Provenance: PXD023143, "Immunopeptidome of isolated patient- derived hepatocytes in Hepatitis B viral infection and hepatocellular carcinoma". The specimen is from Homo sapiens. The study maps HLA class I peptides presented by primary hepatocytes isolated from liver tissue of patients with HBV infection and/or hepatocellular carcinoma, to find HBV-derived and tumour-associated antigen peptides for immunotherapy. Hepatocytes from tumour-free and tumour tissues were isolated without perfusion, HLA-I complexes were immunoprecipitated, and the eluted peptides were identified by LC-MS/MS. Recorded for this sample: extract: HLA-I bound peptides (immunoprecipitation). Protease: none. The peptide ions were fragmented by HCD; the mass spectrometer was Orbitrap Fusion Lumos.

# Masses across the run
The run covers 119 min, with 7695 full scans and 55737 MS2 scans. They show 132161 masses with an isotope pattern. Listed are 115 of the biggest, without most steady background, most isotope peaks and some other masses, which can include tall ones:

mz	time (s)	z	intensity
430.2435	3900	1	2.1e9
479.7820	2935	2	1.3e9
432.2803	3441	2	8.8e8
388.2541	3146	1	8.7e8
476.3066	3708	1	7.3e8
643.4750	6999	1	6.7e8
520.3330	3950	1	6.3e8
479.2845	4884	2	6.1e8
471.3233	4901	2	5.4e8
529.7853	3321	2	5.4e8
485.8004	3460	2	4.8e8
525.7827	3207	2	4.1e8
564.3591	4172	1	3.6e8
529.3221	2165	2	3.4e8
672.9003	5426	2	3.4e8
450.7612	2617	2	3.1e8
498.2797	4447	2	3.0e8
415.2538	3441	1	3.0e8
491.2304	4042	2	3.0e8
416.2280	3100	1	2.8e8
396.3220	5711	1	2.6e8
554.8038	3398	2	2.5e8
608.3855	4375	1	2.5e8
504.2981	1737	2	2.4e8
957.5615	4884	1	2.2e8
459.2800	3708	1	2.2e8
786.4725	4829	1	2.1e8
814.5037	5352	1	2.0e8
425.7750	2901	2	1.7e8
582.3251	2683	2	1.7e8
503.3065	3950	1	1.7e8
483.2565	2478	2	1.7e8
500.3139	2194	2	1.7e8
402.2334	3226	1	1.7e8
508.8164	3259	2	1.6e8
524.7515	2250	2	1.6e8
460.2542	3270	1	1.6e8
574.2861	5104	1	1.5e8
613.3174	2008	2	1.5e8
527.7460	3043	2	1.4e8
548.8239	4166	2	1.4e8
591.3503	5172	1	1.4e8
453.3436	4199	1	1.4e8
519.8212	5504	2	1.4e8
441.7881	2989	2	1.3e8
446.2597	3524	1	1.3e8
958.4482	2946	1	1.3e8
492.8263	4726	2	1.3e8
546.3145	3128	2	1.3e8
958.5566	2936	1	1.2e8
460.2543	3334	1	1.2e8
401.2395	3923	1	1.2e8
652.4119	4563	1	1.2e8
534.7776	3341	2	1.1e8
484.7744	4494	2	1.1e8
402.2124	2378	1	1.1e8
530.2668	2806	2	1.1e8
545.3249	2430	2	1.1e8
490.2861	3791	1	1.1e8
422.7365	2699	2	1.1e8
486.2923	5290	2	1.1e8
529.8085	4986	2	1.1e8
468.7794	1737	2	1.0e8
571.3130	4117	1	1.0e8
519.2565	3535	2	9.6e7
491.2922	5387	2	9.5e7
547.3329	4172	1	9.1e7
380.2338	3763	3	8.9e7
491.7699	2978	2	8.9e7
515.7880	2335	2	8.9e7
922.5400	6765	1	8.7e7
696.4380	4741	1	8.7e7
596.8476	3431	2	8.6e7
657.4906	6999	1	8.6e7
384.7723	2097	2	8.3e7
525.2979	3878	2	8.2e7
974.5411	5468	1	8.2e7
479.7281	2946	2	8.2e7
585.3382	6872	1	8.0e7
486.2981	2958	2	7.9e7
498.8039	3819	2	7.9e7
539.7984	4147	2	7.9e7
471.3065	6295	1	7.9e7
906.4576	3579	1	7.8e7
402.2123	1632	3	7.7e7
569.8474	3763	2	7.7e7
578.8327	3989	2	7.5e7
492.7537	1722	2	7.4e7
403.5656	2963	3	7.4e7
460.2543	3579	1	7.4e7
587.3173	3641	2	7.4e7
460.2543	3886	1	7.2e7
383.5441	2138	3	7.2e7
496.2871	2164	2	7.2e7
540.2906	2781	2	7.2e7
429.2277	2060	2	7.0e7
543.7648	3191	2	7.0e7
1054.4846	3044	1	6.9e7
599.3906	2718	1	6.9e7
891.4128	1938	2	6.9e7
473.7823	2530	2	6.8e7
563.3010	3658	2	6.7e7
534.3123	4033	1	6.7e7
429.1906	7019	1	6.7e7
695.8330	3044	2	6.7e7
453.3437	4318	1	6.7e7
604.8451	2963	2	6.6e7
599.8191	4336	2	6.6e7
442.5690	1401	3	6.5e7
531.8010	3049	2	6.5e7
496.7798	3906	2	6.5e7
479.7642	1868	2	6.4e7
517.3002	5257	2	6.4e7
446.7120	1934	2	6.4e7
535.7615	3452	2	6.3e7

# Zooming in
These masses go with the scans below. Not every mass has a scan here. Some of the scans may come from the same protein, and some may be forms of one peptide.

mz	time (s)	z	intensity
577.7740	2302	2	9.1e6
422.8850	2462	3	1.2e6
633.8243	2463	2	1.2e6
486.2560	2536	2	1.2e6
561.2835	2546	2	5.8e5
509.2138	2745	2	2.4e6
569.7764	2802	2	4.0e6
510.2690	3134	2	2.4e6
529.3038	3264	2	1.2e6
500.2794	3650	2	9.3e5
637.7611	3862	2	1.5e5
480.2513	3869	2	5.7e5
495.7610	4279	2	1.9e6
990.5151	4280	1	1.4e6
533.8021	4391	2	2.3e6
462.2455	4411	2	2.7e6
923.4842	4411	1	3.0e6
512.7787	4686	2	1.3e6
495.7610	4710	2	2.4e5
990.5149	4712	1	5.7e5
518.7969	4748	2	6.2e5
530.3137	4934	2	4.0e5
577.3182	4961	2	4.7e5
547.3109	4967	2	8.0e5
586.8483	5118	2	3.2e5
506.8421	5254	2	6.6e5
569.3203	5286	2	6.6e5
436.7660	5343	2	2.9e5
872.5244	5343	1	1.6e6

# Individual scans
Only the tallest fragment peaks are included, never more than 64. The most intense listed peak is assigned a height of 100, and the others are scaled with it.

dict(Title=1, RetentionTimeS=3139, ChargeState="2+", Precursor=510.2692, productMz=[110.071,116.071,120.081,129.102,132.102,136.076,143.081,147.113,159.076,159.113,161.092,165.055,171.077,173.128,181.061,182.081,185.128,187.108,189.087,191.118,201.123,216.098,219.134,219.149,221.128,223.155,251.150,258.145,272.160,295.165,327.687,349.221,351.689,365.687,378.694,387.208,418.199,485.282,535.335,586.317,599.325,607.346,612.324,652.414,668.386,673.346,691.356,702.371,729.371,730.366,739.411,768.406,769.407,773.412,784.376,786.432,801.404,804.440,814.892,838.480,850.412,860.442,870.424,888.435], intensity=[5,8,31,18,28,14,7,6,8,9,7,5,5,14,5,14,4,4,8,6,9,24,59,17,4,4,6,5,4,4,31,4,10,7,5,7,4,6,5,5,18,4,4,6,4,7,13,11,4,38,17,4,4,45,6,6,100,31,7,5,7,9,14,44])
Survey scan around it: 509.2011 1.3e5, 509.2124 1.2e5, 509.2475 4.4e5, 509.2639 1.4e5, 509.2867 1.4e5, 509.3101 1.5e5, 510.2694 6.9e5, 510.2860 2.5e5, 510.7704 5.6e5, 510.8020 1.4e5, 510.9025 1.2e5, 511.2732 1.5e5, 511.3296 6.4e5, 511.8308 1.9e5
ID: SQIRNMASL 99%
From: Aldehyde oxidase (AOX1, Q06278)
Annotated peaks:
| m/z | ion |
|---|---|
| 132.10 | y1 |
| 219.13 | y2 |
| 691.36 | y6 |
| 804.44 | y7 |
| 216.10 | b2 |
| 485.28 | b4 |
| 599.33 | b5 |
| 730.37 | b6 |
| 365.69 | b6 2+ |
| 801.40 | b7 |
| 888.44 | b8 |
| 201.12 | y2-H2O |
| 272.16 | y3-H2O |
| 673.35 | y6-H2O |
| 786.43 | y7-H2O |
| 784.38 | b7-NH3 |
| 870.42 | b8-H2O |
| 702.37 | a6 |
| 773.41 | a7 |
| 860.44 | a8 |
| 159.08 | internal AS |

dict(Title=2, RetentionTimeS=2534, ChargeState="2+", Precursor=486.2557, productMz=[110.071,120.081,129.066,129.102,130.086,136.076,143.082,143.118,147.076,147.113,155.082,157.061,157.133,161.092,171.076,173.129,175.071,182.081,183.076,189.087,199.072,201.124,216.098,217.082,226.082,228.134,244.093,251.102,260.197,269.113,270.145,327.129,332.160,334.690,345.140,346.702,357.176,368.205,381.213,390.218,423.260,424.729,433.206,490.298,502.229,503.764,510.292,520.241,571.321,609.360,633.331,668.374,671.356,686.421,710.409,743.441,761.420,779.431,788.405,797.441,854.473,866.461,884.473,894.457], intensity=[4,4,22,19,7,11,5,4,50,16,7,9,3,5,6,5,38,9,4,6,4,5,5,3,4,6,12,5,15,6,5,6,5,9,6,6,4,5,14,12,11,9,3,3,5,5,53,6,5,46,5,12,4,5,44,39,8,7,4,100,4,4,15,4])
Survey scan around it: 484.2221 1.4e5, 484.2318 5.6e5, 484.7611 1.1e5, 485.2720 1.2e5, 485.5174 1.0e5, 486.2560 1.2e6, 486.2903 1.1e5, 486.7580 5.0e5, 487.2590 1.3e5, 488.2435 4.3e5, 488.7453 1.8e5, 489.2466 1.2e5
ID: SSSTVSYLK 99%
From: Phospholipid-transporting ATPase ABCA1 (ABCA1, O95477)
Annotated peaks:
| m/z | ion |
|---|---|
| 147.11 | y1 |
| 260.20 | y2 |
| 423.26 | y3 |
| 510.29 | y4 |
| 609.36 | y5 |
| 710.41 | y6 |
| 797.44 | y7 |
| 884.47 | y8 |
| 175.07 | b2 |
| 129.10 | y1-H2O |
| 130.09 | y1-NH3 |
| 346.70 | y6-H2O 2+ |
| 779.43 | y7-H2O |
| 390.22 | y7-H2O 2+ |
| 866.46 | y8-H2O |
| 157.06 | b2-H2O |
| 244.09 | b3-H2O |
| 345.14 | b4-H2O |
| 147.08 | a2 |
| 161.09 | internal ST-CO |
| 171.08 | internal ST-H2O |
| 173.13 | internal TV-CO |
| 189.09 | internal ST |
| 201.12 | internal TV |
| 251.10 | internal SY |
| 136.08 | immonium Y |

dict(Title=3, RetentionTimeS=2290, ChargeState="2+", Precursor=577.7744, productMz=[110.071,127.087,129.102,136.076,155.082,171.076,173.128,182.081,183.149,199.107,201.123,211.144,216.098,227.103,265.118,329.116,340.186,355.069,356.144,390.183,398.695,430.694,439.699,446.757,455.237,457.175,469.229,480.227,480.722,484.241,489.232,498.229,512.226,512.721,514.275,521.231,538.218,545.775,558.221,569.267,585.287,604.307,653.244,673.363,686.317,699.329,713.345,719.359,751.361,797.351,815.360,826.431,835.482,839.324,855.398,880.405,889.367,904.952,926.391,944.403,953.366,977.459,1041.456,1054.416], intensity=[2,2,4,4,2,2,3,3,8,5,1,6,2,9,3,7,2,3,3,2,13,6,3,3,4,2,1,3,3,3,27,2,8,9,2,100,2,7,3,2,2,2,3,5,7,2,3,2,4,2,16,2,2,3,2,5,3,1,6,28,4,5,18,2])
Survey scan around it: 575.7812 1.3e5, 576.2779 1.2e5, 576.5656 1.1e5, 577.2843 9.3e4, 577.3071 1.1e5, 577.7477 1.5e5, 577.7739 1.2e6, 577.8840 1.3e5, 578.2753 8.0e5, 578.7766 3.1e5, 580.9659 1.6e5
ID: LPEEKTQM[+15.9949]Y 99%
From: Aldehyde oxidase (AOX1, Q06278)
Annotated peaks:
| m/z | ion |
|---|---|
| 182.08 | y1 |
| 329.12 | y2 |
| 457.18 | y3 |
| 558.22 | y4 |
| 686.32 | y5 |
| 815.36 | y6 |
| 944.40 | y7 |
| 1041.46 | y8 |
| 521.23 | y8 2+ |
| 211.14 | b2 |
| 340.19 | b3 |
| 469.23 | b4 |
| 826.43 | b7 |
| 265.12 | y2-CH4SO |
| 751.36 | y6-CH4SO |
| 797.35 | y6-H2O |
| 880.41 | y7-CH4SO |
| 926.39 | y7-H2O |
| 977.46 | y8-CH4SO |
| 489.23 | y8-CH4SO 2+ |
| 512.23 | y8-H2O 2+ |
| 512.72 | y8-NH3 2+ |
| 183.15 | a2 |
| 545.78 | precursor-CH4SO 2+ |
| 199.11 | internal PE-CO |
| 227.10 | internal PE |
| 356.14 | internal PEE |
| 484.24 | internal PEEK |
| 585.29 | internal PEEKT |
| 713.35 | internal PEEKTQ |
| 136.08 | immonium Y |
Further peaks fit a co-eluting peptide: VTNWDDM[+15.9949]EK (2+, m/z 577.25): b2 201.12, y4 538.22, y5 653.24, y6 839.32, y7 953.37, y8 1054.42

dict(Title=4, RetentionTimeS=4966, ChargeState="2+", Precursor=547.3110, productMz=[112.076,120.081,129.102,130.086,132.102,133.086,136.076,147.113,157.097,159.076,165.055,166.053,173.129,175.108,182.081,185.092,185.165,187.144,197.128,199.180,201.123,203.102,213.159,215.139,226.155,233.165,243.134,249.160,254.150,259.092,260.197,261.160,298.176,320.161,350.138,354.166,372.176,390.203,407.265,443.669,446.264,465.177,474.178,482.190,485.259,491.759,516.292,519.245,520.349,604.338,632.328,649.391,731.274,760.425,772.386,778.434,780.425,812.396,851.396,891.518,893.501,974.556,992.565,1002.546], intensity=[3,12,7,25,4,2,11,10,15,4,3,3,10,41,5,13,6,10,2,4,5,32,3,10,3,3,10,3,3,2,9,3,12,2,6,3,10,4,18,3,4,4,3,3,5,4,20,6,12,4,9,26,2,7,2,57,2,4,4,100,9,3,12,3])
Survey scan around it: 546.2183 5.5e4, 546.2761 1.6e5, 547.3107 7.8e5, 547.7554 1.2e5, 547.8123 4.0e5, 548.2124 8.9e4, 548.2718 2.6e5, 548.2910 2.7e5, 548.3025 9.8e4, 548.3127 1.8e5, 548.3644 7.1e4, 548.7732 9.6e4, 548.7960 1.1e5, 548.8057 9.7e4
ID: TTLEEIFLK 99%
From: Phospholipid-transporting ATPase ABCA1 (ABCA1, O95477)
Annotated peaks:
| m/z | ion |
|---|---|
| 147.11 | y1 |
| 260.20 | y2 |
| 407.27 | y3 |
| 520.35 | y4 |
| 649.39 | y5 |
| 778.43 | y6 |
| 891.52 | y7 |
| 446.26 | y7 2+ |
| 992.57 | y8 |
| 203.10 | b2 |
| 129.10 | y1-H2O |
| 130.09 | y1-NH3 |
| 760.43 | y6-H2O |
| 974.56 | y8-H2O |
| 185.09 | b2-H2O |
| 298.18 | b3-H2O |
| 175.11 | a2 |
| 187.14 | internal TL-CO |
| 197.13 | internal TL-H2O |
| 215.14 | internal TL |
| 233.17 | internal IF-CO |
| 243.13 | internal LE |
| 259.09 | internal EE |
| 261.16 | internal IF |
| 354.17 | internal LEE-H2O |
| 372.18 | internal LEE |
| 390.20 | internal EIF |
| 485.26 | internal LEEI |
| 519.25 | internal EEIF |
| 120.08 | immonium F |

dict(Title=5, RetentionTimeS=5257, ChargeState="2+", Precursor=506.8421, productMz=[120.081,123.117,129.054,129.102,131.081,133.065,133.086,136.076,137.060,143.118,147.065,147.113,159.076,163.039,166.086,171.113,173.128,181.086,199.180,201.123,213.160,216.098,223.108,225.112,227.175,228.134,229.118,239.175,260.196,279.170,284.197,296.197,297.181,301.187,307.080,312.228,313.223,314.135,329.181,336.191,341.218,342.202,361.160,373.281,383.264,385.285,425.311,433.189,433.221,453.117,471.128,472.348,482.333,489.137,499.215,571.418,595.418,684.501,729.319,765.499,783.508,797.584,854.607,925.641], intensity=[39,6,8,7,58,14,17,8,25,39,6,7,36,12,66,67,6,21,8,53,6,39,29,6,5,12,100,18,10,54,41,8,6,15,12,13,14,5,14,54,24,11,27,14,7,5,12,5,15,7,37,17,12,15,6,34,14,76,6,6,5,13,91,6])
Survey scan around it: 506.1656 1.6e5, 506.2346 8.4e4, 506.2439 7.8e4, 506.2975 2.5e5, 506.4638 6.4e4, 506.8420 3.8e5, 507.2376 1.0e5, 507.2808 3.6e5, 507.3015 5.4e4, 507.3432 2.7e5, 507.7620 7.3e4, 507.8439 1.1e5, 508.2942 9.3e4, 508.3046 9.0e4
ID: SAGLLVVILK 99%
From: Phospholipid-transporting ATPase ABCA1 (ABCA1, O95477)
Annotated peaks:
| m/z | ion |
|---|---|
| 147.11 | y1 |
| 260.20 | y2 |
| 373.28 | y3 |
| 472.35 | y4 |
| 571.42 | y5 |
| 684.50 | y6 |
| 797.58 | y7 |
| 854.61 | y8 |
| 925.64 | y9 |
| 159.08 | b2 |
| 216.10 | b3 |
| 329.18 | b4 |
| 129.10 | y1-H2O |
| 131.08 | a2 |
| 301.19 | a4 |
| 284.20 | internal GLL |
| 312.23 | internal LVV |
| 383.26 | internal GLLV |
| 425.31 | internal LLVV |

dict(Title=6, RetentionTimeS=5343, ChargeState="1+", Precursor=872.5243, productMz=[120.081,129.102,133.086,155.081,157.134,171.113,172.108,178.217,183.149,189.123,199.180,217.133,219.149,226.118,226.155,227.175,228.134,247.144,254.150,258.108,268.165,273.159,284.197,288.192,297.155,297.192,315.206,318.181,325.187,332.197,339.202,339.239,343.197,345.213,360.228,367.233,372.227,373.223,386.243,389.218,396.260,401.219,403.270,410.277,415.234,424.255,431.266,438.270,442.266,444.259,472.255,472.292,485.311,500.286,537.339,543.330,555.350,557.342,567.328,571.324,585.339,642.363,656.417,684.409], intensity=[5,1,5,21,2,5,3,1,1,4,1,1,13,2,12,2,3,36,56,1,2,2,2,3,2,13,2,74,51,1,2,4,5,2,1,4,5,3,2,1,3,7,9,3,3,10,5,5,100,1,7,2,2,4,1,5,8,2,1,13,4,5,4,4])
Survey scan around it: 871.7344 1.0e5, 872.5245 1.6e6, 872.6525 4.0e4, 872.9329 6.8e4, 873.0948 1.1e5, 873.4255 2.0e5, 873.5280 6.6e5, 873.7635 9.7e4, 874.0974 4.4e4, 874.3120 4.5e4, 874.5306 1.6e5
ID: FVALPGVAV 99%
From: Cytochrome c oxidase subunit 6A1, mitochondrial (COX6A1, P12074)
Annotated peaks:
| m/z | ion |
|---|---|
| 189.12 | y2 |
| 288.19 | y3 |
| 345.21 | y4 |
| 442.27 | y5 |
| 555.35 | y6 |
| 247.14 | b2 |
| 318.18 | b3 |
| 431.27 | b4 |
| 585.34 | b6 |
| 684.41 | b7 |
| 171.11 | y2-H2O |
| 567.33 | b6-H2O |
| 219.15 | a2 |
| 403.27 | a4 |
| 557.34 | a6 |
| 656.42 | a7 |
| 155.08 | internal PG |
| 228.13 | internal GVA |
| 254.15 | internal PGV |
| 268.17 | internal LPG |
| 284.20 | internal VAL |
| 325.19 | internal PGVA |
| 339.20 | internal ALPG |
| 367.23 | internal LPGV |
| 120.08 | immonium F |

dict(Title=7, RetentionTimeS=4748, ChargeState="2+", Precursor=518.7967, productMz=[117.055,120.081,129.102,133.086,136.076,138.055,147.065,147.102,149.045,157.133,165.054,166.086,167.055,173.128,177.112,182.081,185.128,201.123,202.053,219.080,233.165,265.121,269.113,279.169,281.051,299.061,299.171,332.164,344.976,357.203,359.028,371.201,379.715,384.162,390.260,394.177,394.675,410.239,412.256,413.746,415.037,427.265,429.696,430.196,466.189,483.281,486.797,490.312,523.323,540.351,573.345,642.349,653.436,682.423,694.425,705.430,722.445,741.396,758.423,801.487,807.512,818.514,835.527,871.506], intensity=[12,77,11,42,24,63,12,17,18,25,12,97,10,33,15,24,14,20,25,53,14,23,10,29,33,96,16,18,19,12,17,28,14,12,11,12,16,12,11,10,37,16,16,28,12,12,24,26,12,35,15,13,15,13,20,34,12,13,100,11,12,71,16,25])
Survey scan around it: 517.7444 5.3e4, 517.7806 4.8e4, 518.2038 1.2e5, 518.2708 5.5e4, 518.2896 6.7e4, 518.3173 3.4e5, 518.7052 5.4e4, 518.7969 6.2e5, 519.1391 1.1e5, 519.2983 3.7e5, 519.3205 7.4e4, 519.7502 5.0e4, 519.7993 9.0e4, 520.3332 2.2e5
ID: AM[+15.9949]IKIGQLF 99%
From: Platelet glycoprotein V (GP5, P40197)
Annotated peaks:
| m/z | ion |
|---|---|
| 166.09 | y1 |
| 279.17 | y2 |
| 705.43 | y6 |
| 818.51 | y7 |
| 483.28 | y8 2+ |
| 219.08 | b2 |
| 332.16 | b3 |
| 573.35 | b5 |
| 758.42 | b7 |
| 379.72 | b7 2+ |
| 871.51 | b8 |
| 801.49 | y7-NH3 |
| 694.43 | b7-CH4SO |
| 741.40 | b7-NH3 |
| 371.20 | b7-NH3 2+ |
| 807.51 | b8-CH4SO |
| 486.80 | precursor-CH4SO 2+ |
| 299.17 | internal IGQ |
| 412.26 | internal IGQL |
| 427.27 | internal KIGQ |
| 120.08 | immonium F |

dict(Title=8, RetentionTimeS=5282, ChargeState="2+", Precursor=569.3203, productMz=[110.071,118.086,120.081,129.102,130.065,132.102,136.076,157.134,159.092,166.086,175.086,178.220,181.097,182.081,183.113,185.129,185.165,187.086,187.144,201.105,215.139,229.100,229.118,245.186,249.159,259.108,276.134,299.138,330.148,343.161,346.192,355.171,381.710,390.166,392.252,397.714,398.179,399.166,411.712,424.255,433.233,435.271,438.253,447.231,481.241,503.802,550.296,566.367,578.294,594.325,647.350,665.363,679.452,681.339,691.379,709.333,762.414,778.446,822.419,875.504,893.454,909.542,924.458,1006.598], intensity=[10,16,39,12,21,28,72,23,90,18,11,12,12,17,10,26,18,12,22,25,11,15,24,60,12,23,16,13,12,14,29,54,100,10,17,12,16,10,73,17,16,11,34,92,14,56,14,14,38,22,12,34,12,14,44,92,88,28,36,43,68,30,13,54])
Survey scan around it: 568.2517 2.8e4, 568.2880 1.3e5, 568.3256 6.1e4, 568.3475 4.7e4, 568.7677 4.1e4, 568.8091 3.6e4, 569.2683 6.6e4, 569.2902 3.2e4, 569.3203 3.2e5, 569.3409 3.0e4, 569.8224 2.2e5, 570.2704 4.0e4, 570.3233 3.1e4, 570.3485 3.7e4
ID: MPTELHIALL 99%
From: Aldehyde oxidase (AOX1, Q06278)
Annotated peaks:
| m/z | ion |
|---|---|
| 132.10 | y1 |
| 245.19 | y2 |
| 566.37 | y5 |
| 679.45 | y6 |
| 909.54 | y8 |
| 1006.60 | y9 |
| 503.80 | y9 2+ |
| 229.10 | b2 |
| 330.15 | b3 |
| 709.33 | b6 |
| 355.17 | b6 2+ |
| 822.42 | b7 |
| 411.71 | b7 2+ |
| 893.45 | b8 |
| 447.23 | b8 2+ |
| 201.11 | a2 |
| 681.34 | a6 |
| 435.27 | internal LHIA |
| 481.24 | internal TELH |
| 578.29 | internal PTELH |
| 691.38 | internal PTELHI |
| 110.07 | immonium H |

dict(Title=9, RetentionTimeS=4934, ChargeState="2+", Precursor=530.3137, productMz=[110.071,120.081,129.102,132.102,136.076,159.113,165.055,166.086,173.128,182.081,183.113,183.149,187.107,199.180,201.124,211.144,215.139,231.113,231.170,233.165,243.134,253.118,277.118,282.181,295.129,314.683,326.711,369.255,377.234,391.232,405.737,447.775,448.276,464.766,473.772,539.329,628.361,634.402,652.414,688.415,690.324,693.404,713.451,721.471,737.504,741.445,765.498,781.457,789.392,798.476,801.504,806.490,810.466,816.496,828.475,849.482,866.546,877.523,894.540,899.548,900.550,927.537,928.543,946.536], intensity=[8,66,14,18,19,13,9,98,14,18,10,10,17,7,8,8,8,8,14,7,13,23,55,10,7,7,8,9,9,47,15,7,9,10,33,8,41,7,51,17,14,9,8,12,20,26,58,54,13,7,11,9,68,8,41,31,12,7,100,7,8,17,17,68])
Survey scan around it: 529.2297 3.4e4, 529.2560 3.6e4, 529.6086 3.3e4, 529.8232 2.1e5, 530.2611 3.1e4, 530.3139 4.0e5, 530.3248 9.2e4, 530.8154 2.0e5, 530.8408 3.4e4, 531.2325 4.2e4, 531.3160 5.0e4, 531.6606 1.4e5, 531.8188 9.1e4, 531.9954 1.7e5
ID: LPARLTLEF 99%
From: Ubiquitin-like modifier-activating enzyme ATG7 (ATG7, O95352)
Annotated peaks:
| m/z | ion |
|---|---|
| 166.09 | y1 |
| 295.13 | y2 |
| 849.48 | y7 |
| 946.54 | y8 |
| 473.77 | y8 2+ |
| 211.14 | b2 |
| 282.18 | b3 |
| 652.41 | b6 |
| 326.71 | b6 2+ |
| 765.50 | b7 |
| 894.54 | b8 |
| 447.78 | b8 2+ |
| 277.12 | y2-H2O |
| 464.77 | y8-H2O 2+ |
| 634.40 | b6-H2O |
| 183.15 | a2 |
| 737.50 | a7 |
| 866.55 | a8 |
| 215.14 | internal LT |
| 243.13 | internal LE |
| 539.33 | internal PARLT |
| 120.08 | immonium F |

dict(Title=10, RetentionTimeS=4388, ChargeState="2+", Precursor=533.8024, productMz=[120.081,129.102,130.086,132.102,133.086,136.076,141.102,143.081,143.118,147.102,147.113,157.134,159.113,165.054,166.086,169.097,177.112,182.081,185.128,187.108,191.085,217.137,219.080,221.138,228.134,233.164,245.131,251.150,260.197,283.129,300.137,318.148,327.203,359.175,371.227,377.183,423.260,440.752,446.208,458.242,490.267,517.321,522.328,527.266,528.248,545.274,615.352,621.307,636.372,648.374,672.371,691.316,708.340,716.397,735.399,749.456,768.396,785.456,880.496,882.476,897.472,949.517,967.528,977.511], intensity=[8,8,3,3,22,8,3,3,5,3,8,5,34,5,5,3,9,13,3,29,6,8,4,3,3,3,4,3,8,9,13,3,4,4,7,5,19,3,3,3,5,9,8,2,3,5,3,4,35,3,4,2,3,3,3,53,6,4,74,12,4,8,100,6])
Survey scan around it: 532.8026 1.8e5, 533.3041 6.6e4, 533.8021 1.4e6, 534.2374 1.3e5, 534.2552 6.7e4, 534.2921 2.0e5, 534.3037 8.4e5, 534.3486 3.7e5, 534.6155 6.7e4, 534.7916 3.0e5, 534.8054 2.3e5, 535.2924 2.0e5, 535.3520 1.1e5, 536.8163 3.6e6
ID: VSMLNVYLK 99%
From: Cytochrome c oxidase subunit 6A1, mitochondrial (COX6A1, P12074)
Annotated peaks:
| m/z | ion |
|---|---|
| 147.11 | y1 |
| 260.20 | y2 |
| 423.26 | y3 |
| 522.33 | y4 |
| 636.37 | y5 |
| 749.46 | y6 |
| 880.50 | y7 |
| 440.75 | y7 2+ |
| 967.53 | y8 |
| 187.11 | b2 |
| 318.15 | b3 |
| 545.27 | b5 |
| 129.10 | y1-H2O |
| 130.09 | y1-NH3 |
| 949.52 | y8-H2O |
| 169.10 | b2-H2O |
| 300.14 | b3-H2O |
| 527.27 | b5-H2O |
| 528.25 | b5-NH3 |
| 159.11 | a2 |
| 191.09 | internal SM-CO |
| 217.14 | internal ML-CO |
| 219.08 | internal SM |
| 228.13 | internal LN |
| 245.13 | internal ML |
| 327.20 | internal LNV |
| 359.18 | internal MLN |
| 377.18 | internal NVY |
| 446.21 | internal SMLN |
| 458.24 | internal MLNV |
| 490.27 | internal LNVY |
| 136.08 | immonium Y |

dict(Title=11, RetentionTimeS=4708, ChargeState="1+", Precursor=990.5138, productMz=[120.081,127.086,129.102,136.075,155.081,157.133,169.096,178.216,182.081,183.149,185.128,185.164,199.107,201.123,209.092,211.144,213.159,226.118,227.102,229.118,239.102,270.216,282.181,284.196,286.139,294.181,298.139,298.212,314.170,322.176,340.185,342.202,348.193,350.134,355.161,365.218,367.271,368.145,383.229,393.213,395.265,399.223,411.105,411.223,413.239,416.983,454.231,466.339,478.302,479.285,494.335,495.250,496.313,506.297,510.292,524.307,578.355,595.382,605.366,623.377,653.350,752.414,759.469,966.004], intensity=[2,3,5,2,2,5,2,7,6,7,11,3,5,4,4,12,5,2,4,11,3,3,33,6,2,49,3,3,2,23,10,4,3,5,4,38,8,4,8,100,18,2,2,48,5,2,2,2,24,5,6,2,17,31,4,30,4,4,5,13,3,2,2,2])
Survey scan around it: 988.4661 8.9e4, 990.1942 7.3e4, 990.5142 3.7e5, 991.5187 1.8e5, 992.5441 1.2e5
ID: EPLAIVEGY 99%
From: DNA-(apurinic or apyrimidinic site) endonuclease 2 (APEX2, Q9UBZ4)
Annotated peaks:
| m/z | ion |
|---|---|
| 182.08 | y1 |
| 239.10 | y2 |
| 368.15 | y3 |
| 227.10 | b2 |
| 340.19 | b3 |
| 411.22 | b4 |
| 524.31 | b5 |
| 623.38 | b6 |
| 752.41 | b7 |
| 350.13 | y3-H2O |
| 393.21 | b4-H2O |
| 506.30 | b5-H2O |
| 605.37 | b6-H2O |
| 199.11 | a2 |
| 383.23 | a4 |
| 496.31 | a5 |
| 595.38 | a6 |
| 157.13 | internal LA-CO |
| 183.15 | internal PL-CO |
| 185.13 | internal LA |
| 185.16 | internal IV-CO |
| 201.12 | internal VE-CO |
| 211.14 | internal PL |
| 213.16 | internal IV |
| 229.12 | internal VE |
| 282.18 | internal PLA |
| 284.20 | internal AIV |
| 286.14 | internal VEG |
| 298.21 | internal LAI |
| 342.20 | internal IVE |
| 395.27 | internal PLAI |
| 399.22 | internal IVEG |
| 413.24 | internal AIVE |
| 494.34 | internal PLAIV |
| 136.08 | immonium Y |

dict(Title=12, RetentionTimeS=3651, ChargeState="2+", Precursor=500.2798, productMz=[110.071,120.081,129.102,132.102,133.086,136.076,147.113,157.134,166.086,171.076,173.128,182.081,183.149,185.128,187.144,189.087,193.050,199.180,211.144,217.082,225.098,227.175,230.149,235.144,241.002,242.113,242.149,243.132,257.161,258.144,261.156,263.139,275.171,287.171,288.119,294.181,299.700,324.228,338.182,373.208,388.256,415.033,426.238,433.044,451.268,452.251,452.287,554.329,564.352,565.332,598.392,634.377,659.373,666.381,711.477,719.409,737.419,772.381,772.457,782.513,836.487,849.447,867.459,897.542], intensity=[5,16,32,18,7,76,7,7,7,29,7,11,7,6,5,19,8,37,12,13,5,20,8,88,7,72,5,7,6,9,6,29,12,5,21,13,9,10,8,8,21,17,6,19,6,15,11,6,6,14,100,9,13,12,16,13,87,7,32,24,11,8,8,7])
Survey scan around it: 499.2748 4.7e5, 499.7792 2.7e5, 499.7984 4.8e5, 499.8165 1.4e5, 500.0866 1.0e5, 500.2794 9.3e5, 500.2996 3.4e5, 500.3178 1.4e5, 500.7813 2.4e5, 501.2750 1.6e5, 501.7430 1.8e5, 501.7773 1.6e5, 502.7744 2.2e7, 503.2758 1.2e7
ID: YVATIGTKF 99%
From: Regucalcin (RGN, Q15493)
Annotated peaks:
| m/z | ion |
|---|---|
| 166.09 | y1 |
| 294.18 | y2 |
| 452.25 | y4 |
| 565.33 | y5 |
| 666.38 | y6 |
| 737.42 | y7 |
| 836.49 | y8 |
| 263.14 | b2 |
| 719.41 | y7-H2O |
| 235.14 | a2 |
| 287.17 | internal GTK |
| 373.21 | internal TIGT |
| 120.08 | immonium F |
| 136.08 | immonium Y |

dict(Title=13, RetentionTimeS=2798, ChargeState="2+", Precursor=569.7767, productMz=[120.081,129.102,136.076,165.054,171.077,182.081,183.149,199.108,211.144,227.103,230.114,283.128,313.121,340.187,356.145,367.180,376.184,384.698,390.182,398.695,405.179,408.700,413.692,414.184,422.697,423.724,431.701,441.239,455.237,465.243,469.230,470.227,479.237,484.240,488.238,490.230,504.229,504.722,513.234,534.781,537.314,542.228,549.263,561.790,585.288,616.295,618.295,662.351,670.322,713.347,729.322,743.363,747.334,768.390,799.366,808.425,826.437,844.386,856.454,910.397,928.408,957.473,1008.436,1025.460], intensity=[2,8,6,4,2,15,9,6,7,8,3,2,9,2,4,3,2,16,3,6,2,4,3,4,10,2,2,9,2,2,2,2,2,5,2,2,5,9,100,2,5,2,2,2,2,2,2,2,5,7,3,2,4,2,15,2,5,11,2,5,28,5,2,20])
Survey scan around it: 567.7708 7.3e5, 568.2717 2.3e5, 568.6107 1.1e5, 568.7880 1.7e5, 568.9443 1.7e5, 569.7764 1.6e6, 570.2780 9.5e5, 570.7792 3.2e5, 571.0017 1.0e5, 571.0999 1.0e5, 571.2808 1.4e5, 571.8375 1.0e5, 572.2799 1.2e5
Relative to scan 3, this peptide measures about 16.00 Da lighter. Shared peaks include scan 3's b2, b3, b4, b7 and y1. Shifted by that mass: that scan's y2 to 313.12, y4 to 542.23, y5 to 670.32, y6 to 799.37, y7 to 928.41.
ID: LPEEKTQMY 99%
From: Aldehyde oxidase (AOX1, Q06278)
Annotated peaks:
| m/z | ion |
|---|---|
| 182.08 | y1 |
| 313.12 | y2 |
| 542.23 | y4 |
| 670.32 | y5 |
| 799.37 | y6 |
| 928.41 | y7 |
| 1025.46 | y8 |
| 513.23 | y8 2+ |
| 211.14 | b2 |
| 340.19 | b3 |
| 469.23 | b4 |
| 826.44 | b7 |
| 957.47 | b8 |
| 479.24 | b8 2+ |
| 910.40 | y7-H2O |
| 1008.44 | y8-NH3 |
| 504.23 | y8-H2O 2+ |
| 504.72 | y8-NH3 2+ |
| 808.43 | b7-H2O |
| 183.15 | a2 |
| 199.11 | internal PE-CO |
| 227.10 | internal PE |
| 230.11 | internal TQ |
| 356.15 | internal PEE |
| 484.24 | internal PEEK |
| 488.24 | internal EEKT |
| 585.29 | internal PEEKT |
| 713.35 | internal PEEKTQ |
| 136.08 | immonium Y |

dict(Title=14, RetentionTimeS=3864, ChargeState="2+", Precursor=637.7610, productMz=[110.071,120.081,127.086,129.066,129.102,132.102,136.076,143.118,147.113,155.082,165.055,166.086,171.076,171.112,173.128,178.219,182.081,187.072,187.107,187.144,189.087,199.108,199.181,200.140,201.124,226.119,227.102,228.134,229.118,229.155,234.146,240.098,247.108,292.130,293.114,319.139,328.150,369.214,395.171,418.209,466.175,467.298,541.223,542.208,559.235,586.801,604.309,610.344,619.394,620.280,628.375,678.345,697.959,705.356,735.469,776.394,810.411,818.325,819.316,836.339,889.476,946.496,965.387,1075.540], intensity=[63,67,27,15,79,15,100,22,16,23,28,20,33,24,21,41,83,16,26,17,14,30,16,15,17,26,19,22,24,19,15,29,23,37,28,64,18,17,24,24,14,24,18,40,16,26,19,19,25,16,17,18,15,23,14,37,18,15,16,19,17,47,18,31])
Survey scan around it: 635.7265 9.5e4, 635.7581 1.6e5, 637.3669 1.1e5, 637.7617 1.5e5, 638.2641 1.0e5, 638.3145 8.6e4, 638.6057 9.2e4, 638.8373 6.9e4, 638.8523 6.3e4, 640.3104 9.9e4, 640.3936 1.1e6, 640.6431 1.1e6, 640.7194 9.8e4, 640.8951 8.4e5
ID: QPWM[+15.9949]YNEQY 99%
From: Phospholipid-transporting ATPase ABCA1 (ABCA1, O95477)
Annotated peaks:
| m/z | ion |
|---|---|
| 182.08 | y1 |
| 226.12 | b2 |
| 559.24 | b4 |
| 836.34 | b6 |
| 965.39 | b7 |
| 292.13 | y2-H2O |
| 293.11 | y2-NH3 |
| 395.17 | b3-NH3 |
| 541.22 | b4-H2O |
| 542.21 | b4-NH3 |
| 818.33 | b6-H2O |
| 819.32 | b6-NH3 |
| 136.08 | immonium Y |
Further peaks fit a co-eluting peptide: TPEGLATSVVHY (2+, m/z 637.32): b2 199.11, y2 319.14, b3 328.15, y3 418.21, y5 604.31, y6 705.36, y7 776.39, y8 889.48, y9 946.50, y10 1075.54

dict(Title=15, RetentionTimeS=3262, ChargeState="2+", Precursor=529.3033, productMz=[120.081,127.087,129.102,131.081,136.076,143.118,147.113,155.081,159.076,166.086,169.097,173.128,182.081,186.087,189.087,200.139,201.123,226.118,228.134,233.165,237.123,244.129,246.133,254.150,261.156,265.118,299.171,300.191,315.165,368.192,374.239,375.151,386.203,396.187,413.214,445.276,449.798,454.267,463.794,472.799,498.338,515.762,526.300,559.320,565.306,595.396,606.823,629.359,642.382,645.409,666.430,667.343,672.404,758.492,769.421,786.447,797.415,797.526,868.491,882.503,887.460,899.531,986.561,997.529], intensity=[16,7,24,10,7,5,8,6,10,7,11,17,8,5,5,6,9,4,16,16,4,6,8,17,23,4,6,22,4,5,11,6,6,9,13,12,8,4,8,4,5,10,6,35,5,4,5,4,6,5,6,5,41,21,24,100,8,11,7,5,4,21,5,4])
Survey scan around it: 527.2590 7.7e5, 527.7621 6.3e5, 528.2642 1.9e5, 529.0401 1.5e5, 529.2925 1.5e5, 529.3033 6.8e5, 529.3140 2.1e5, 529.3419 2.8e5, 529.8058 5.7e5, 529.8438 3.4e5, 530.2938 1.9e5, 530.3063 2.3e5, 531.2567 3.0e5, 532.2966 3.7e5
ID: ASINLNAINK 99%
From: Fructose-bisphosphate aldolase A (ALDOA, P04075)
Annotated peaks:
| m/z | ion |
|---|---|
| 147.11 | y1 |
| 261.16 | y2 |
| 374.24 | y3 |
| 445.28 | y4 |
| 559.32 | y5 |
| 672.40 | y6 |
| 786.45 | y7 |
| 899.53 | y8 |
| 986.56 | y9 |
| 159.08 | b2 |
| 386.20 | b4 |
| 129.10 | y1-H2O |
| 244.13 | y2-NH3 |
| 769.42 | y7-NH3 |
| 882.50 | y8-NH3 |
| 254.15 | b3-H2O |
| 368.19 | b4-H2O |
| 667.34 | b7-NH3 |
| 131.08 | a2 |
| 173.13 | internal SI-CO |
| 186.09 | internal NA |
| 200.14 | internal IN-CO |
| 201.12 | internal SI |
| 228.13 | internal IN |
| 299.17 | internal LNA |
| 315.17 | internal SIN |
| 413.21 | internal NLNA |

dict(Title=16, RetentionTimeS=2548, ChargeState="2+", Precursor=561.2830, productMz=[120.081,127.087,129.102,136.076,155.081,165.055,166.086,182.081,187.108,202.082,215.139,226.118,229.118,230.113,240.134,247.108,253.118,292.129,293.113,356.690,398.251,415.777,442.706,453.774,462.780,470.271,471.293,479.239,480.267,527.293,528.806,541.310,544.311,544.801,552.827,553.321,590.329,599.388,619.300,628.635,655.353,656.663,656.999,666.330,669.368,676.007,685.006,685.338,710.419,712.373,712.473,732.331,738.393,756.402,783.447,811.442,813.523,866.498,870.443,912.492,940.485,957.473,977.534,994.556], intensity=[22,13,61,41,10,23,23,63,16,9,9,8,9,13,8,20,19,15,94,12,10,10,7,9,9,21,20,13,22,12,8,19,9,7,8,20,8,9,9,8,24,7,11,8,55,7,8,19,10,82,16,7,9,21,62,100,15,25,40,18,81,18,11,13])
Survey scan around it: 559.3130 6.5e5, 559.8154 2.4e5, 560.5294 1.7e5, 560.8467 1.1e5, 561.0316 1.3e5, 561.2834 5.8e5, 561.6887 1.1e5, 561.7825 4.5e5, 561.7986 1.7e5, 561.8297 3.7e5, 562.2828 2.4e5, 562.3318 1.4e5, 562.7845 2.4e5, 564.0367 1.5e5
ID: RIQEQGVEY 99%
From: A-kinase anchor protein 9 (AKAP9, Q99996)
Annotated peaks:
| m/z | ion |
|---|---|
| 182.08 | y1 |
| 398.25 | b3 |
| 527.29 | b4 |
| 655.35 | b5 |
| 712.37 | b6 |
| 356.69 | b6 2+ |
| 811.44 | b7 |
| 940.49 | b8 |
| 293.11 | y2-H2O |
| 783.45 | a7 |
| 912.49 | a8 |
| 136.08 | immonium Y |
Further peaks fit a co-eluting peptide: KQTKLLTQY (2+, m/z 561.83): b5 599.39, b6 712.47, b7 813.52, y7 866.50, y8 994.56

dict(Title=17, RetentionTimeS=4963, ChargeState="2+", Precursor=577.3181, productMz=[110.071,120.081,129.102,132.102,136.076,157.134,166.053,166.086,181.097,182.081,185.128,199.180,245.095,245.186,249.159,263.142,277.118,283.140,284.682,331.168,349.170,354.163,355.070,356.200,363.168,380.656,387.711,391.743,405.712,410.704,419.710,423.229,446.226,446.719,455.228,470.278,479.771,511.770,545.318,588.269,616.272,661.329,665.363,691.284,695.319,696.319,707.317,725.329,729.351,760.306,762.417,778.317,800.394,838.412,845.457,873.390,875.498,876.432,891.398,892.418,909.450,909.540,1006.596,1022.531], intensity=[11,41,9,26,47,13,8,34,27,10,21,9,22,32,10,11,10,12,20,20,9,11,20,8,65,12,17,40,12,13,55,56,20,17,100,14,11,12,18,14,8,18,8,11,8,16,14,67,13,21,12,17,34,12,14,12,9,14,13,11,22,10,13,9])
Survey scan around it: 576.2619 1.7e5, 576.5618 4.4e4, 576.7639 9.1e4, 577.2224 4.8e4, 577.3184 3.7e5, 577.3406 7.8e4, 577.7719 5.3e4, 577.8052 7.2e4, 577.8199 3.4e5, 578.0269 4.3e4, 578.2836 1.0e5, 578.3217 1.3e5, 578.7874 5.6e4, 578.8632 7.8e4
Compared with scan 8, the neutral mass is about 16.00 Da heavier. Recurring here: that scan's y1, y2, y8 and y9. Shifted by that mass, divided by the ion's charge: scan 8's b2 to 245.10, b6 to 725.33, b6 2+ to 363.17, b7 to 838.41, b7 2+ to 419.71.
ID: M[+15.9949]PTELHIALL 99%
From: Aldehyde oxidase (AOX1, Q06278)
Annotated peaks:
| m/z | ion |
|---|---|
| 132.10 | y1 |
| 245.19 | y2 |
| 909.54 | y8 |
| 1006.60 | y9 |
| 245.10 | b2 |
| 588.27 | b5 |
| 725.33 | b6 |
| 363.17 | b6 2+ |
| 838.41 | b7 |
| 419.71 | b7 2+ |
| 909.45 | b8 |
| 455.23 | b8 2+ |
| 1022.53 | b9 |
| 511.77 | b9 2+ |
| 181.10 | b2-CH4SO |
| 661.33 | b6-CH4SO |
| 707.32 | b6-H2O |
| 354.16 | b6-H2O 2+ |
| 410.70 | b7-H2O 2+ |
| 845.46 | b8-CH4SO |
| 446.23 | b8-H2O 2+ |
| 545.32 | precursor-CH4SO 2+ |
| 157.13 | internal IA-CO |
| 185.13 | internal IA |
| 110.07 | immonium H |

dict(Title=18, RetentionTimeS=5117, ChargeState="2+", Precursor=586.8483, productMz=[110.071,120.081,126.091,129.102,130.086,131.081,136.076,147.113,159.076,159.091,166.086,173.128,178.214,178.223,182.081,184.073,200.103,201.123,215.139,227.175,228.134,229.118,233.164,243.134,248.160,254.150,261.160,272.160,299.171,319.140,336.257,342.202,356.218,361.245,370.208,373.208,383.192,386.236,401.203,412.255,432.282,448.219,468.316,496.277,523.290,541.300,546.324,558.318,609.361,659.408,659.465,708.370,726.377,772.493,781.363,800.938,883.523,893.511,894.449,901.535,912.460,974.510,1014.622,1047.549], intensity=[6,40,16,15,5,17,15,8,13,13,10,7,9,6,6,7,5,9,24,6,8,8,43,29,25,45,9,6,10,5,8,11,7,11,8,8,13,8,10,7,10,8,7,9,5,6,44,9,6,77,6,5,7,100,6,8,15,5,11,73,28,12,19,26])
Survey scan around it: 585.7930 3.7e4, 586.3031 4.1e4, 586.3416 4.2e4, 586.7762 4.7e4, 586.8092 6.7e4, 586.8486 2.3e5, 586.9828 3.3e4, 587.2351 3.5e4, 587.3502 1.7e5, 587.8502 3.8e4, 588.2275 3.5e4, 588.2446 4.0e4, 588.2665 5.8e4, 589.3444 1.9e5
ID: GTLELLNALTK 99%
From: Phospholipid-transporting ATPase ABCA1 (ABCA1, O95477)
Annotated peaks:
| m/z | ion |
|---|---|
| 147.11 | y1 |
| 248.16 | y2 |
| 361.25 | y3 |
| 432.28 | y4 |
| 546.32 | y5 |
| 659.41 | y6 |
| 772.49 | y7 |
| 901.54 | y8 |
| 1014.62 | y9 |
| 159.08 | b2 |
| 272.16 | b3 |
| 401.20 | b4 |
| 129.10 | y1-H2O |
| 130.09 | y1-NH3 |
| 883.52 | y8-H2O |
| 254.15 | b3-H2O |
| 383.19 | b4-H2O |
| 496.28 | b5-H2O |
| 609.36 | b6-H2O |
| 131.08 | a2 |
| 373.21 | a4 |
| 215.14 | internal TL |
| 227.18 | internal LL |
| 228.13 | internal LN |
| 243.13 | internal LE |
| 299.17 | internal LNA |
| 356.22 | internal LEL |
| 412.26 | internal LLNA |

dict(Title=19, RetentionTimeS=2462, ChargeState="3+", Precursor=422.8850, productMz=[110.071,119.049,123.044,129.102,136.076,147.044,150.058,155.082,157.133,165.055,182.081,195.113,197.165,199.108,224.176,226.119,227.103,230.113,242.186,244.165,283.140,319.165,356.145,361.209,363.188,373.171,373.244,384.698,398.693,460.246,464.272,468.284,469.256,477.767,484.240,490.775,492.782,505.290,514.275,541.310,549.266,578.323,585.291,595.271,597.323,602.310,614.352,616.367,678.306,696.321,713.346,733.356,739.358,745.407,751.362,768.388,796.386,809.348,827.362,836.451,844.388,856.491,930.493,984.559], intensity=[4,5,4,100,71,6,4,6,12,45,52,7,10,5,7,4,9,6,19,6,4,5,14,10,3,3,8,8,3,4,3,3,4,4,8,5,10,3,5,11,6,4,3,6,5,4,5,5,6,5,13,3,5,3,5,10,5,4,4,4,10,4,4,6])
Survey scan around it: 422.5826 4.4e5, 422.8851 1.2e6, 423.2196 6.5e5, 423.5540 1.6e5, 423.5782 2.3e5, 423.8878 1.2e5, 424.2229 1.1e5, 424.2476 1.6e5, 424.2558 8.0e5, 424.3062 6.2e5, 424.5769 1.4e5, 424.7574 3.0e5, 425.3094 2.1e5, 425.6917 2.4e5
Compared with scan 13, the neutral mass is about 128.09 Da heavier. Recurring here: scan 13's y1. Moved by the same mass: scan 13's b3 to 468.28 (b4 here), b4 to 597.32 (b5 here).
ID: KLPEEKTQMY 99%
From: Aldehyde oxidase (AOX1, Q06278)
Annotated peaks:
| m/z | ion |
|---|---|
| 182.08 | y1 |
| 242.19 | b2 |
| 468.28 | b4 |
| 597.32 | b5 |
| 477.77 | b8 2+ |
| 224.18 | b2-H2O |
| 469.26 | b8-NH3 2+ |
| 356.15 | internal PEE |
| 484.24 | internal PEEK |
| 585.29 | internal PEEKT |
| 713.35 | internal PEEKTQ |
| 136.08 | immonium Y |

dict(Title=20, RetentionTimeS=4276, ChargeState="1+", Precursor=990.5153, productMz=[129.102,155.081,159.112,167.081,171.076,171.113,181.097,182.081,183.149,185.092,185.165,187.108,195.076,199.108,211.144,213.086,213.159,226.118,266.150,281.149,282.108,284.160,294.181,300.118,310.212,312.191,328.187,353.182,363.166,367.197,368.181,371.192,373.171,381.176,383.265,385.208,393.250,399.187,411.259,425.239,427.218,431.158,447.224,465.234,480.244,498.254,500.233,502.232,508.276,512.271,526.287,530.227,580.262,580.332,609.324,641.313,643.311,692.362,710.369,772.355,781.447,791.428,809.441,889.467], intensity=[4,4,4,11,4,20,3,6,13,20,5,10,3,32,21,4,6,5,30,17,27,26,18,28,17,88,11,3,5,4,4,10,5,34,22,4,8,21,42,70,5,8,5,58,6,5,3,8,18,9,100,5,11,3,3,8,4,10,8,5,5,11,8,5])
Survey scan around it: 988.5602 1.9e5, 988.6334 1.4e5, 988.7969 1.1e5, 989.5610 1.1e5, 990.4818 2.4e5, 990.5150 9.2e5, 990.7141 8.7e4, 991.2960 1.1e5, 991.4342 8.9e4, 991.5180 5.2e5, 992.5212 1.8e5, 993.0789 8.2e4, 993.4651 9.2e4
ID: TPLVDPSVY 99%
From: Far upstream element-binding protein 3 (FUBP3, Q96I24)
Annotated peaks:
| m/z | ion |
|---|---|
| 182.08 | y1 |
| 281.15 | y2 |
| 368.18 | y3 |
| 465.23 | y4 |
| 580.26 | y5 |
| 889.47 | y8 |
| 199.11 | b2 |
| 312.19 | b3 |
| 411.26 | b4 |
| 526.29 | b5 |
| 710.37 | b7 |
| 809.44 | b8 |
| 447.22 | y4-H2O |
| 393.25 | b4-H2O |
| 508.28 | b5-H2O |
| 692.36 | b7-H2O |
| 791.43 | b8-H2O |
| 171.11 | a2 |
| 383.27 | a4 |
| 781.45 | a8 |
| 159.11 | internal SV-CO |
| 167.08 | internal PS-H2O |
| 183.15 | internal PL-CO |
| 185.09 | internal PS |
| 185.17 | internal LV-CO |
| 187.11 | internal SV |
| 211.14 | internal PL |
| 213.09 | internal DP |
| 213.16 | internal LV |
| 266.15 | internal PSV-H2O |
| 282.11 | internal DPS-H2O |
| 284.16 | internal PSV |
| 300.12 | internal DPS |
| 310.21 | internal PLV |
| 328.19 | internal LVD |
| 399.19 | internal VDPS |
| 425.24 | internal PLVD |
| 609.32 | internal PLVDPS |

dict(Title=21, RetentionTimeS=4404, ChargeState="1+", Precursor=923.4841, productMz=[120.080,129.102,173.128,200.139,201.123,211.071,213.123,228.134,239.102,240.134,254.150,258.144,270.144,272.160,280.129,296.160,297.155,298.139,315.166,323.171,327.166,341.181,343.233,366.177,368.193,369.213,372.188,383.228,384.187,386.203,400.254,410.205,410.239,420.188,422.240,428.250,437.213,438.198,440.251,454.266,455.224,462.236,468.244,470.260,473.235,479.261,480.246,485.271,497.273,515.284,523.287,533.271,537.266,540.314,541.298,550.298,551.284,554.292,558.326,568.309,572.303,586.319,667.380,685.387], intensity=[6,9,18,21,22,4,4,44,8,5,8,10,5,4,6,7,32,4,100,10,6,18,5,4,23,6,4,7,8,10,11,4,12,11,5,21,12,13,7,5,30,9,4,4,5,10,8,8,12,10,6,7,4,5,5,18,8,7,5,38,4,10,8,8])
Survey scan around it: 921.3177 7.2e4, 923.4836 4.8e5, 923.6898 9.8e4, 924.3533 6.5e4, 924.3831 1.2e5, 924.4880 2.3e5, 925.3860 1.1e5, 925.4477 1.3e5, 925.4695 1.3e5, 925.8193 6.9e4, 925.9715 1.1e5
ID: SINLSAVGY 99%
From: Aldehyde oxidase (AOX1, Q06278)
Annotated peaks:
| m/z | ion |
|---|---|
| 239.10 | y2 |
| 201.12 | b2 |
| 315.17 | b3 |
| 428.25 | b4 |
| 515.28 | b5 |
| 586.32 | b6 |
| 685.39 | b7 |
| 410.24 | b4-H2O |
| 497.27 | b5-H2O |
| 568.31 | b6-H2O |
| 667.38 | b7-H2O |
| 173.13 | a2 |
| 400.25 | a4 |
| 558.33 | a6 |
| 228.13 | internal AVG |
| 240.13 | internal SAV-H2O |
| 254.15 | internal LSA-H2O |
| 258.14 | internal SAV |
| 272.16 | internal LSA |
| 386.20 | internal NLSA |

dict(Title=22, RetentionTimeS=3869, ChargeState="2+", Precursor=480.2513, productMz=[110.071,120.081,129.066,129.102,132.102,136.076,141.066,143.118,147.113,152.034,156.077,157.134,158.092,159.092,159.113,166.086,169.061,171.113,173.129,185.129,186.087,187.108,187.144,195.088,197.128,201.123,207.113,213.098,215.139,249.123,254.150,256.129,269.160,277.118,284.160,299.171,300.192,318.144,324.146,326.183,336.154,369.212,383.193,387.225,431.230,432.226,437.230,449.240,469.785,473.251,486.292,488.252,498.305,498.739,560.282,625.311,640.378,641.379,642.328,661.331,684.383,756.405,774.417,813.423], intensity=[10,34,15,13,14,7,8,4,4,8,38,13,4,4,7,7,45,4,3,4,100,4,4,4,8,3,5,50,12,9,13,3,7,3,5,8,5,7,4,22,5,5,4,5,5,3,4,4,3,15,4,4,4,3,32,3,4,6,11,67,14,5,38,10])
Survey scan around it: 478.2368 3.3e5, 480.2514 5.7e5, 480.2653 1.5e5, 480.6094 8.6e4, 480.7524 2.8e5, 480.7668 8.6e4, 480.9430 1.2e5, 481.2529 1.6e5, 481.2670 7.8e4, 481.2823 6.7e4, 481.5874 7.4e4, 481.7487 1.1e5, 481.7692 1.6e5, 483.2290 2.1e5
ID: GQITSFLGH 99%
From: Phospholipid-transporting ATPase ABCA1 (ABCA1, O95477)
Annotated peaks:
| m/z | ion |
|---|---|
| 156.08 | y1 |
| 213.10 | y2 |
| 326.18 | y3 |
| 473.25 | y4 |
| 560.28 | y5 |
| 661.33 | y6 |
| 774.42 | y7 |
| 186.09 | b2 |
| 299.17 | b3 |
| 195.09 | y2-H2O |
| 756.41 | y7-H2O |
| 169.06 | b2-NH3 |
| 383.19 | b4-NH3 |
| 158.09 | a2 |
| 143.12 | internal LG-CO |
| 171.11 | internal LG |
| 187.14 | internal IT-CO |
| 197.13 | internal IT-H2O |
| 215.14 | internal IT |
| 318.14 | internal TSF-H2O |
| 336.15 | internal TSF |
| 449.24 | internal ITSF |
| 110.07 | immonium H |
| 120.08 | immonium F |

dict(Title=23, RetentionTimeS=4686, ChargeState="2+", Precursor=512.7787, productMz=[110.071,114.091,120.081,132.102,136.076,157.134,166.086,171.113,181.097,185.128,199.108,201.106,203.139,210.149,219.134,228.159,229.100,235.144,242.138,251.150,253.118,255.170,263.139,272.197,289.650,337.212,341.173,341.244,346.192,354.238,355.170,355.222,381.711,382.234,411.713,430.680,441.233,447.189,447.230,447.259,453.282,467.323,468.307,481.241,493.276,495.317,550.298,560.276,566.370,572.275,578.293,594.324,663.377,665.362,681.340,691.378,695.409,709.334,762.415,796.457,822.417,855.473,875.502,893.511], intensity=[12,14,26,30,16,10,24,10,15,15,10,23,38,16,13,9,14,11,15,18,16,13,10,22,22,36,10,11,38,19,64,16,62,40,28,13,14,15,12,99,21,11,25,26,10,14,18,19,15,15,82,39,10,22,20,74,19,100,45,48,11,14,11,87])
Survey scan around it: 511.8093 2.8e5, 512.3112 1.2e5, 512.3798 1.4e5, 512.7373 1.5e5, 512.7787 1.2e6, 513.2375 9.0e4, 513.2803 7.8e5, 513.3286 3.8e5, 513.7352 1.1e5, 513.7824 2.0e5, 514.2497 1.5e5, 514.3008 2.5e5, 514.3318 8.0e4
Compared with scan 8, the neutral mass is about 113.08 Da lighter. The peaks in common include scan 8's b2, b6, b6 2+, b7, b7 2+, b8 2+ and y1. Shifted by that mass, divided by the ion's charge: scan 8's y5 to 453.28 (y4 here), y6 to 566.37 (y5 here), y8 to 796.46 (y7 here), y9 to 893.51 (y8 here), y9 2+ to 447.26 (y8 2+ here).
ID: MPTELHIAL 99%
From: Aldehyde oxidase (AOX1, Q06278)
Annotated peaks:
| m/z | ion |
|---|---|
| 132.10 | y1 |
| 203.14 | y2 |
| 453.28 | y4 |
| 566.37 | y5 |
| 695.41 | y6 |
| 796.46 | y7 |
| 893.51 | y8 |
| 447.26 | y8 2+ |
| 229.10 | b2 |
| 572.28 | b5 |
| 709.33 | b6 |
| 355.17 | b6 2+ |
| 822.42 | b7 |
| 411.71 | b7 2+ |
| 447.23 | b8 2+ |
| 114.09 | y1-H2O |
| 185.13 | y2-H2O |
| 875.50 | y8-H2O |
| 201.11 | a2 |
| 681.34 | a6 |
| 441.23 | internal PTEL |
| 481.24 | internal TELH |
| 493.28 | internal ELHI |
| 578.29 | internal PTELH |
| 691.38 | internal PTELHI |
| 110.07 | immonium H |

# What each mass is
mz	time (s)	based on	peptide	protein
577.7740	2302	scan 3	LPEEKTQM[+15.9949]Y	AOX1
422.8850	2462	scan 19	KLPEEKTQMY	AOX1
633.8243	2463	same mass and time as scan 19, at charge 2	KLPEEKTQMY	AOX1
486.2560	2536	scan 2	SSSTVSYLK	ABCA1
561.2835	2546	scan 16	RIQEQGVEY	AKAP9
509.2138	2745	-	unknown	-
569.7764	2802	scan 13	LPEEKTQMY	AOX1
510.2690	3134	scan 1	SQIRNMASL	AOX1
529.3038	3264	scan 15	ASINLNAINK	ALDOA
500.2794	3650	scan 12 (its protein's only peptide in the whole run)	YVATIGTKF	RGN (rests on one peptide)
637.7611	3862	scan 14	QPWM[+15.9949]YNEQY	ABCA1
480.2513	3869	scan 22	GQITSFLGH	ABCA1
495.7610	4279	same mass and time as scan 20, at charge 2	TPLVDPSVY	FUBP3
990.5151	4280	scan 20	TPLVDPSVY	FUBP3
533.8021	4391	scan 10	VSMLNVYLK	COX6A1
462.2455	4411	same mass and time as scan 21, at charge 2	SINLSAVGY	AOX1
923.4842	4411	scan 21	SINLSAVGY	AOX1
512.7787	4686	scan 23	MPTELHIAL	AOX1
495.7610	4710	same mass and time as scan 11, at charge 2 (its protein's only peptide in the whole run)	EPLAIVEGY	APEX2 (rests on one peptide)
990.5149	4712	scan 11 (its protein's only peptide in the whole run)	EPLAIVEGY	APEX2 (rests on one peptide)
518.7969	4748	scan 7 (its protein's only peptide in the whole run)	AM[+15.9949]IKIGQLF	GP5 (rests on one peptide)
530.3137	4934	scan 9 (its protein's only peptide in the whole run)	LPARLTLEF	ATG7 (rests on one peptide)
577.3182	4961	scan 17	M[+15.9949]PTELHIALL	AOX1
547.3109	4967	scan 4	TTLEEIFLK	ABCA1
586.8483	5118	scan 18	GTLELLNALTK	ABCA1
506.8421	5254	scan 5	SAGLLVVILK	ABCA1
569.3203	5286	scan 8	MPTELHIALL	AOX1
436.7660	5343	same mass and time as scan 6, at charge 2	FVALPGVAV	COX6A1
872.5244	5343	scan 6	FVALPGVAV	COX6A1

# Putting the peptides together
- Scans 1, 3, 8, 13, 17, 19, 21 and 23: 6 peptides of Aldehyde oxidase (AOX1, Q06278). These scans cover residues 325-334, 347-355, 1133-1141 and 1244-1253 of its 1338 residues.
- Scans 2, 4, 5, 14, 18 and 22: 6 peptides of Phospholipid-transporting ATPase ABCA1 (ABCA1, O95477). These scans cover residues 696-705, 926-934, 1145-1153, 1242-1250, 1380-1388 and 1400-1410 of its 2261 residues.
- Scans 6 and 10: 2 peptides of Cytochrome c oxidase subunit 6A1, mitochondrial (COX6A1, P12074). These scans cover residues 44-60 of its 109 residues.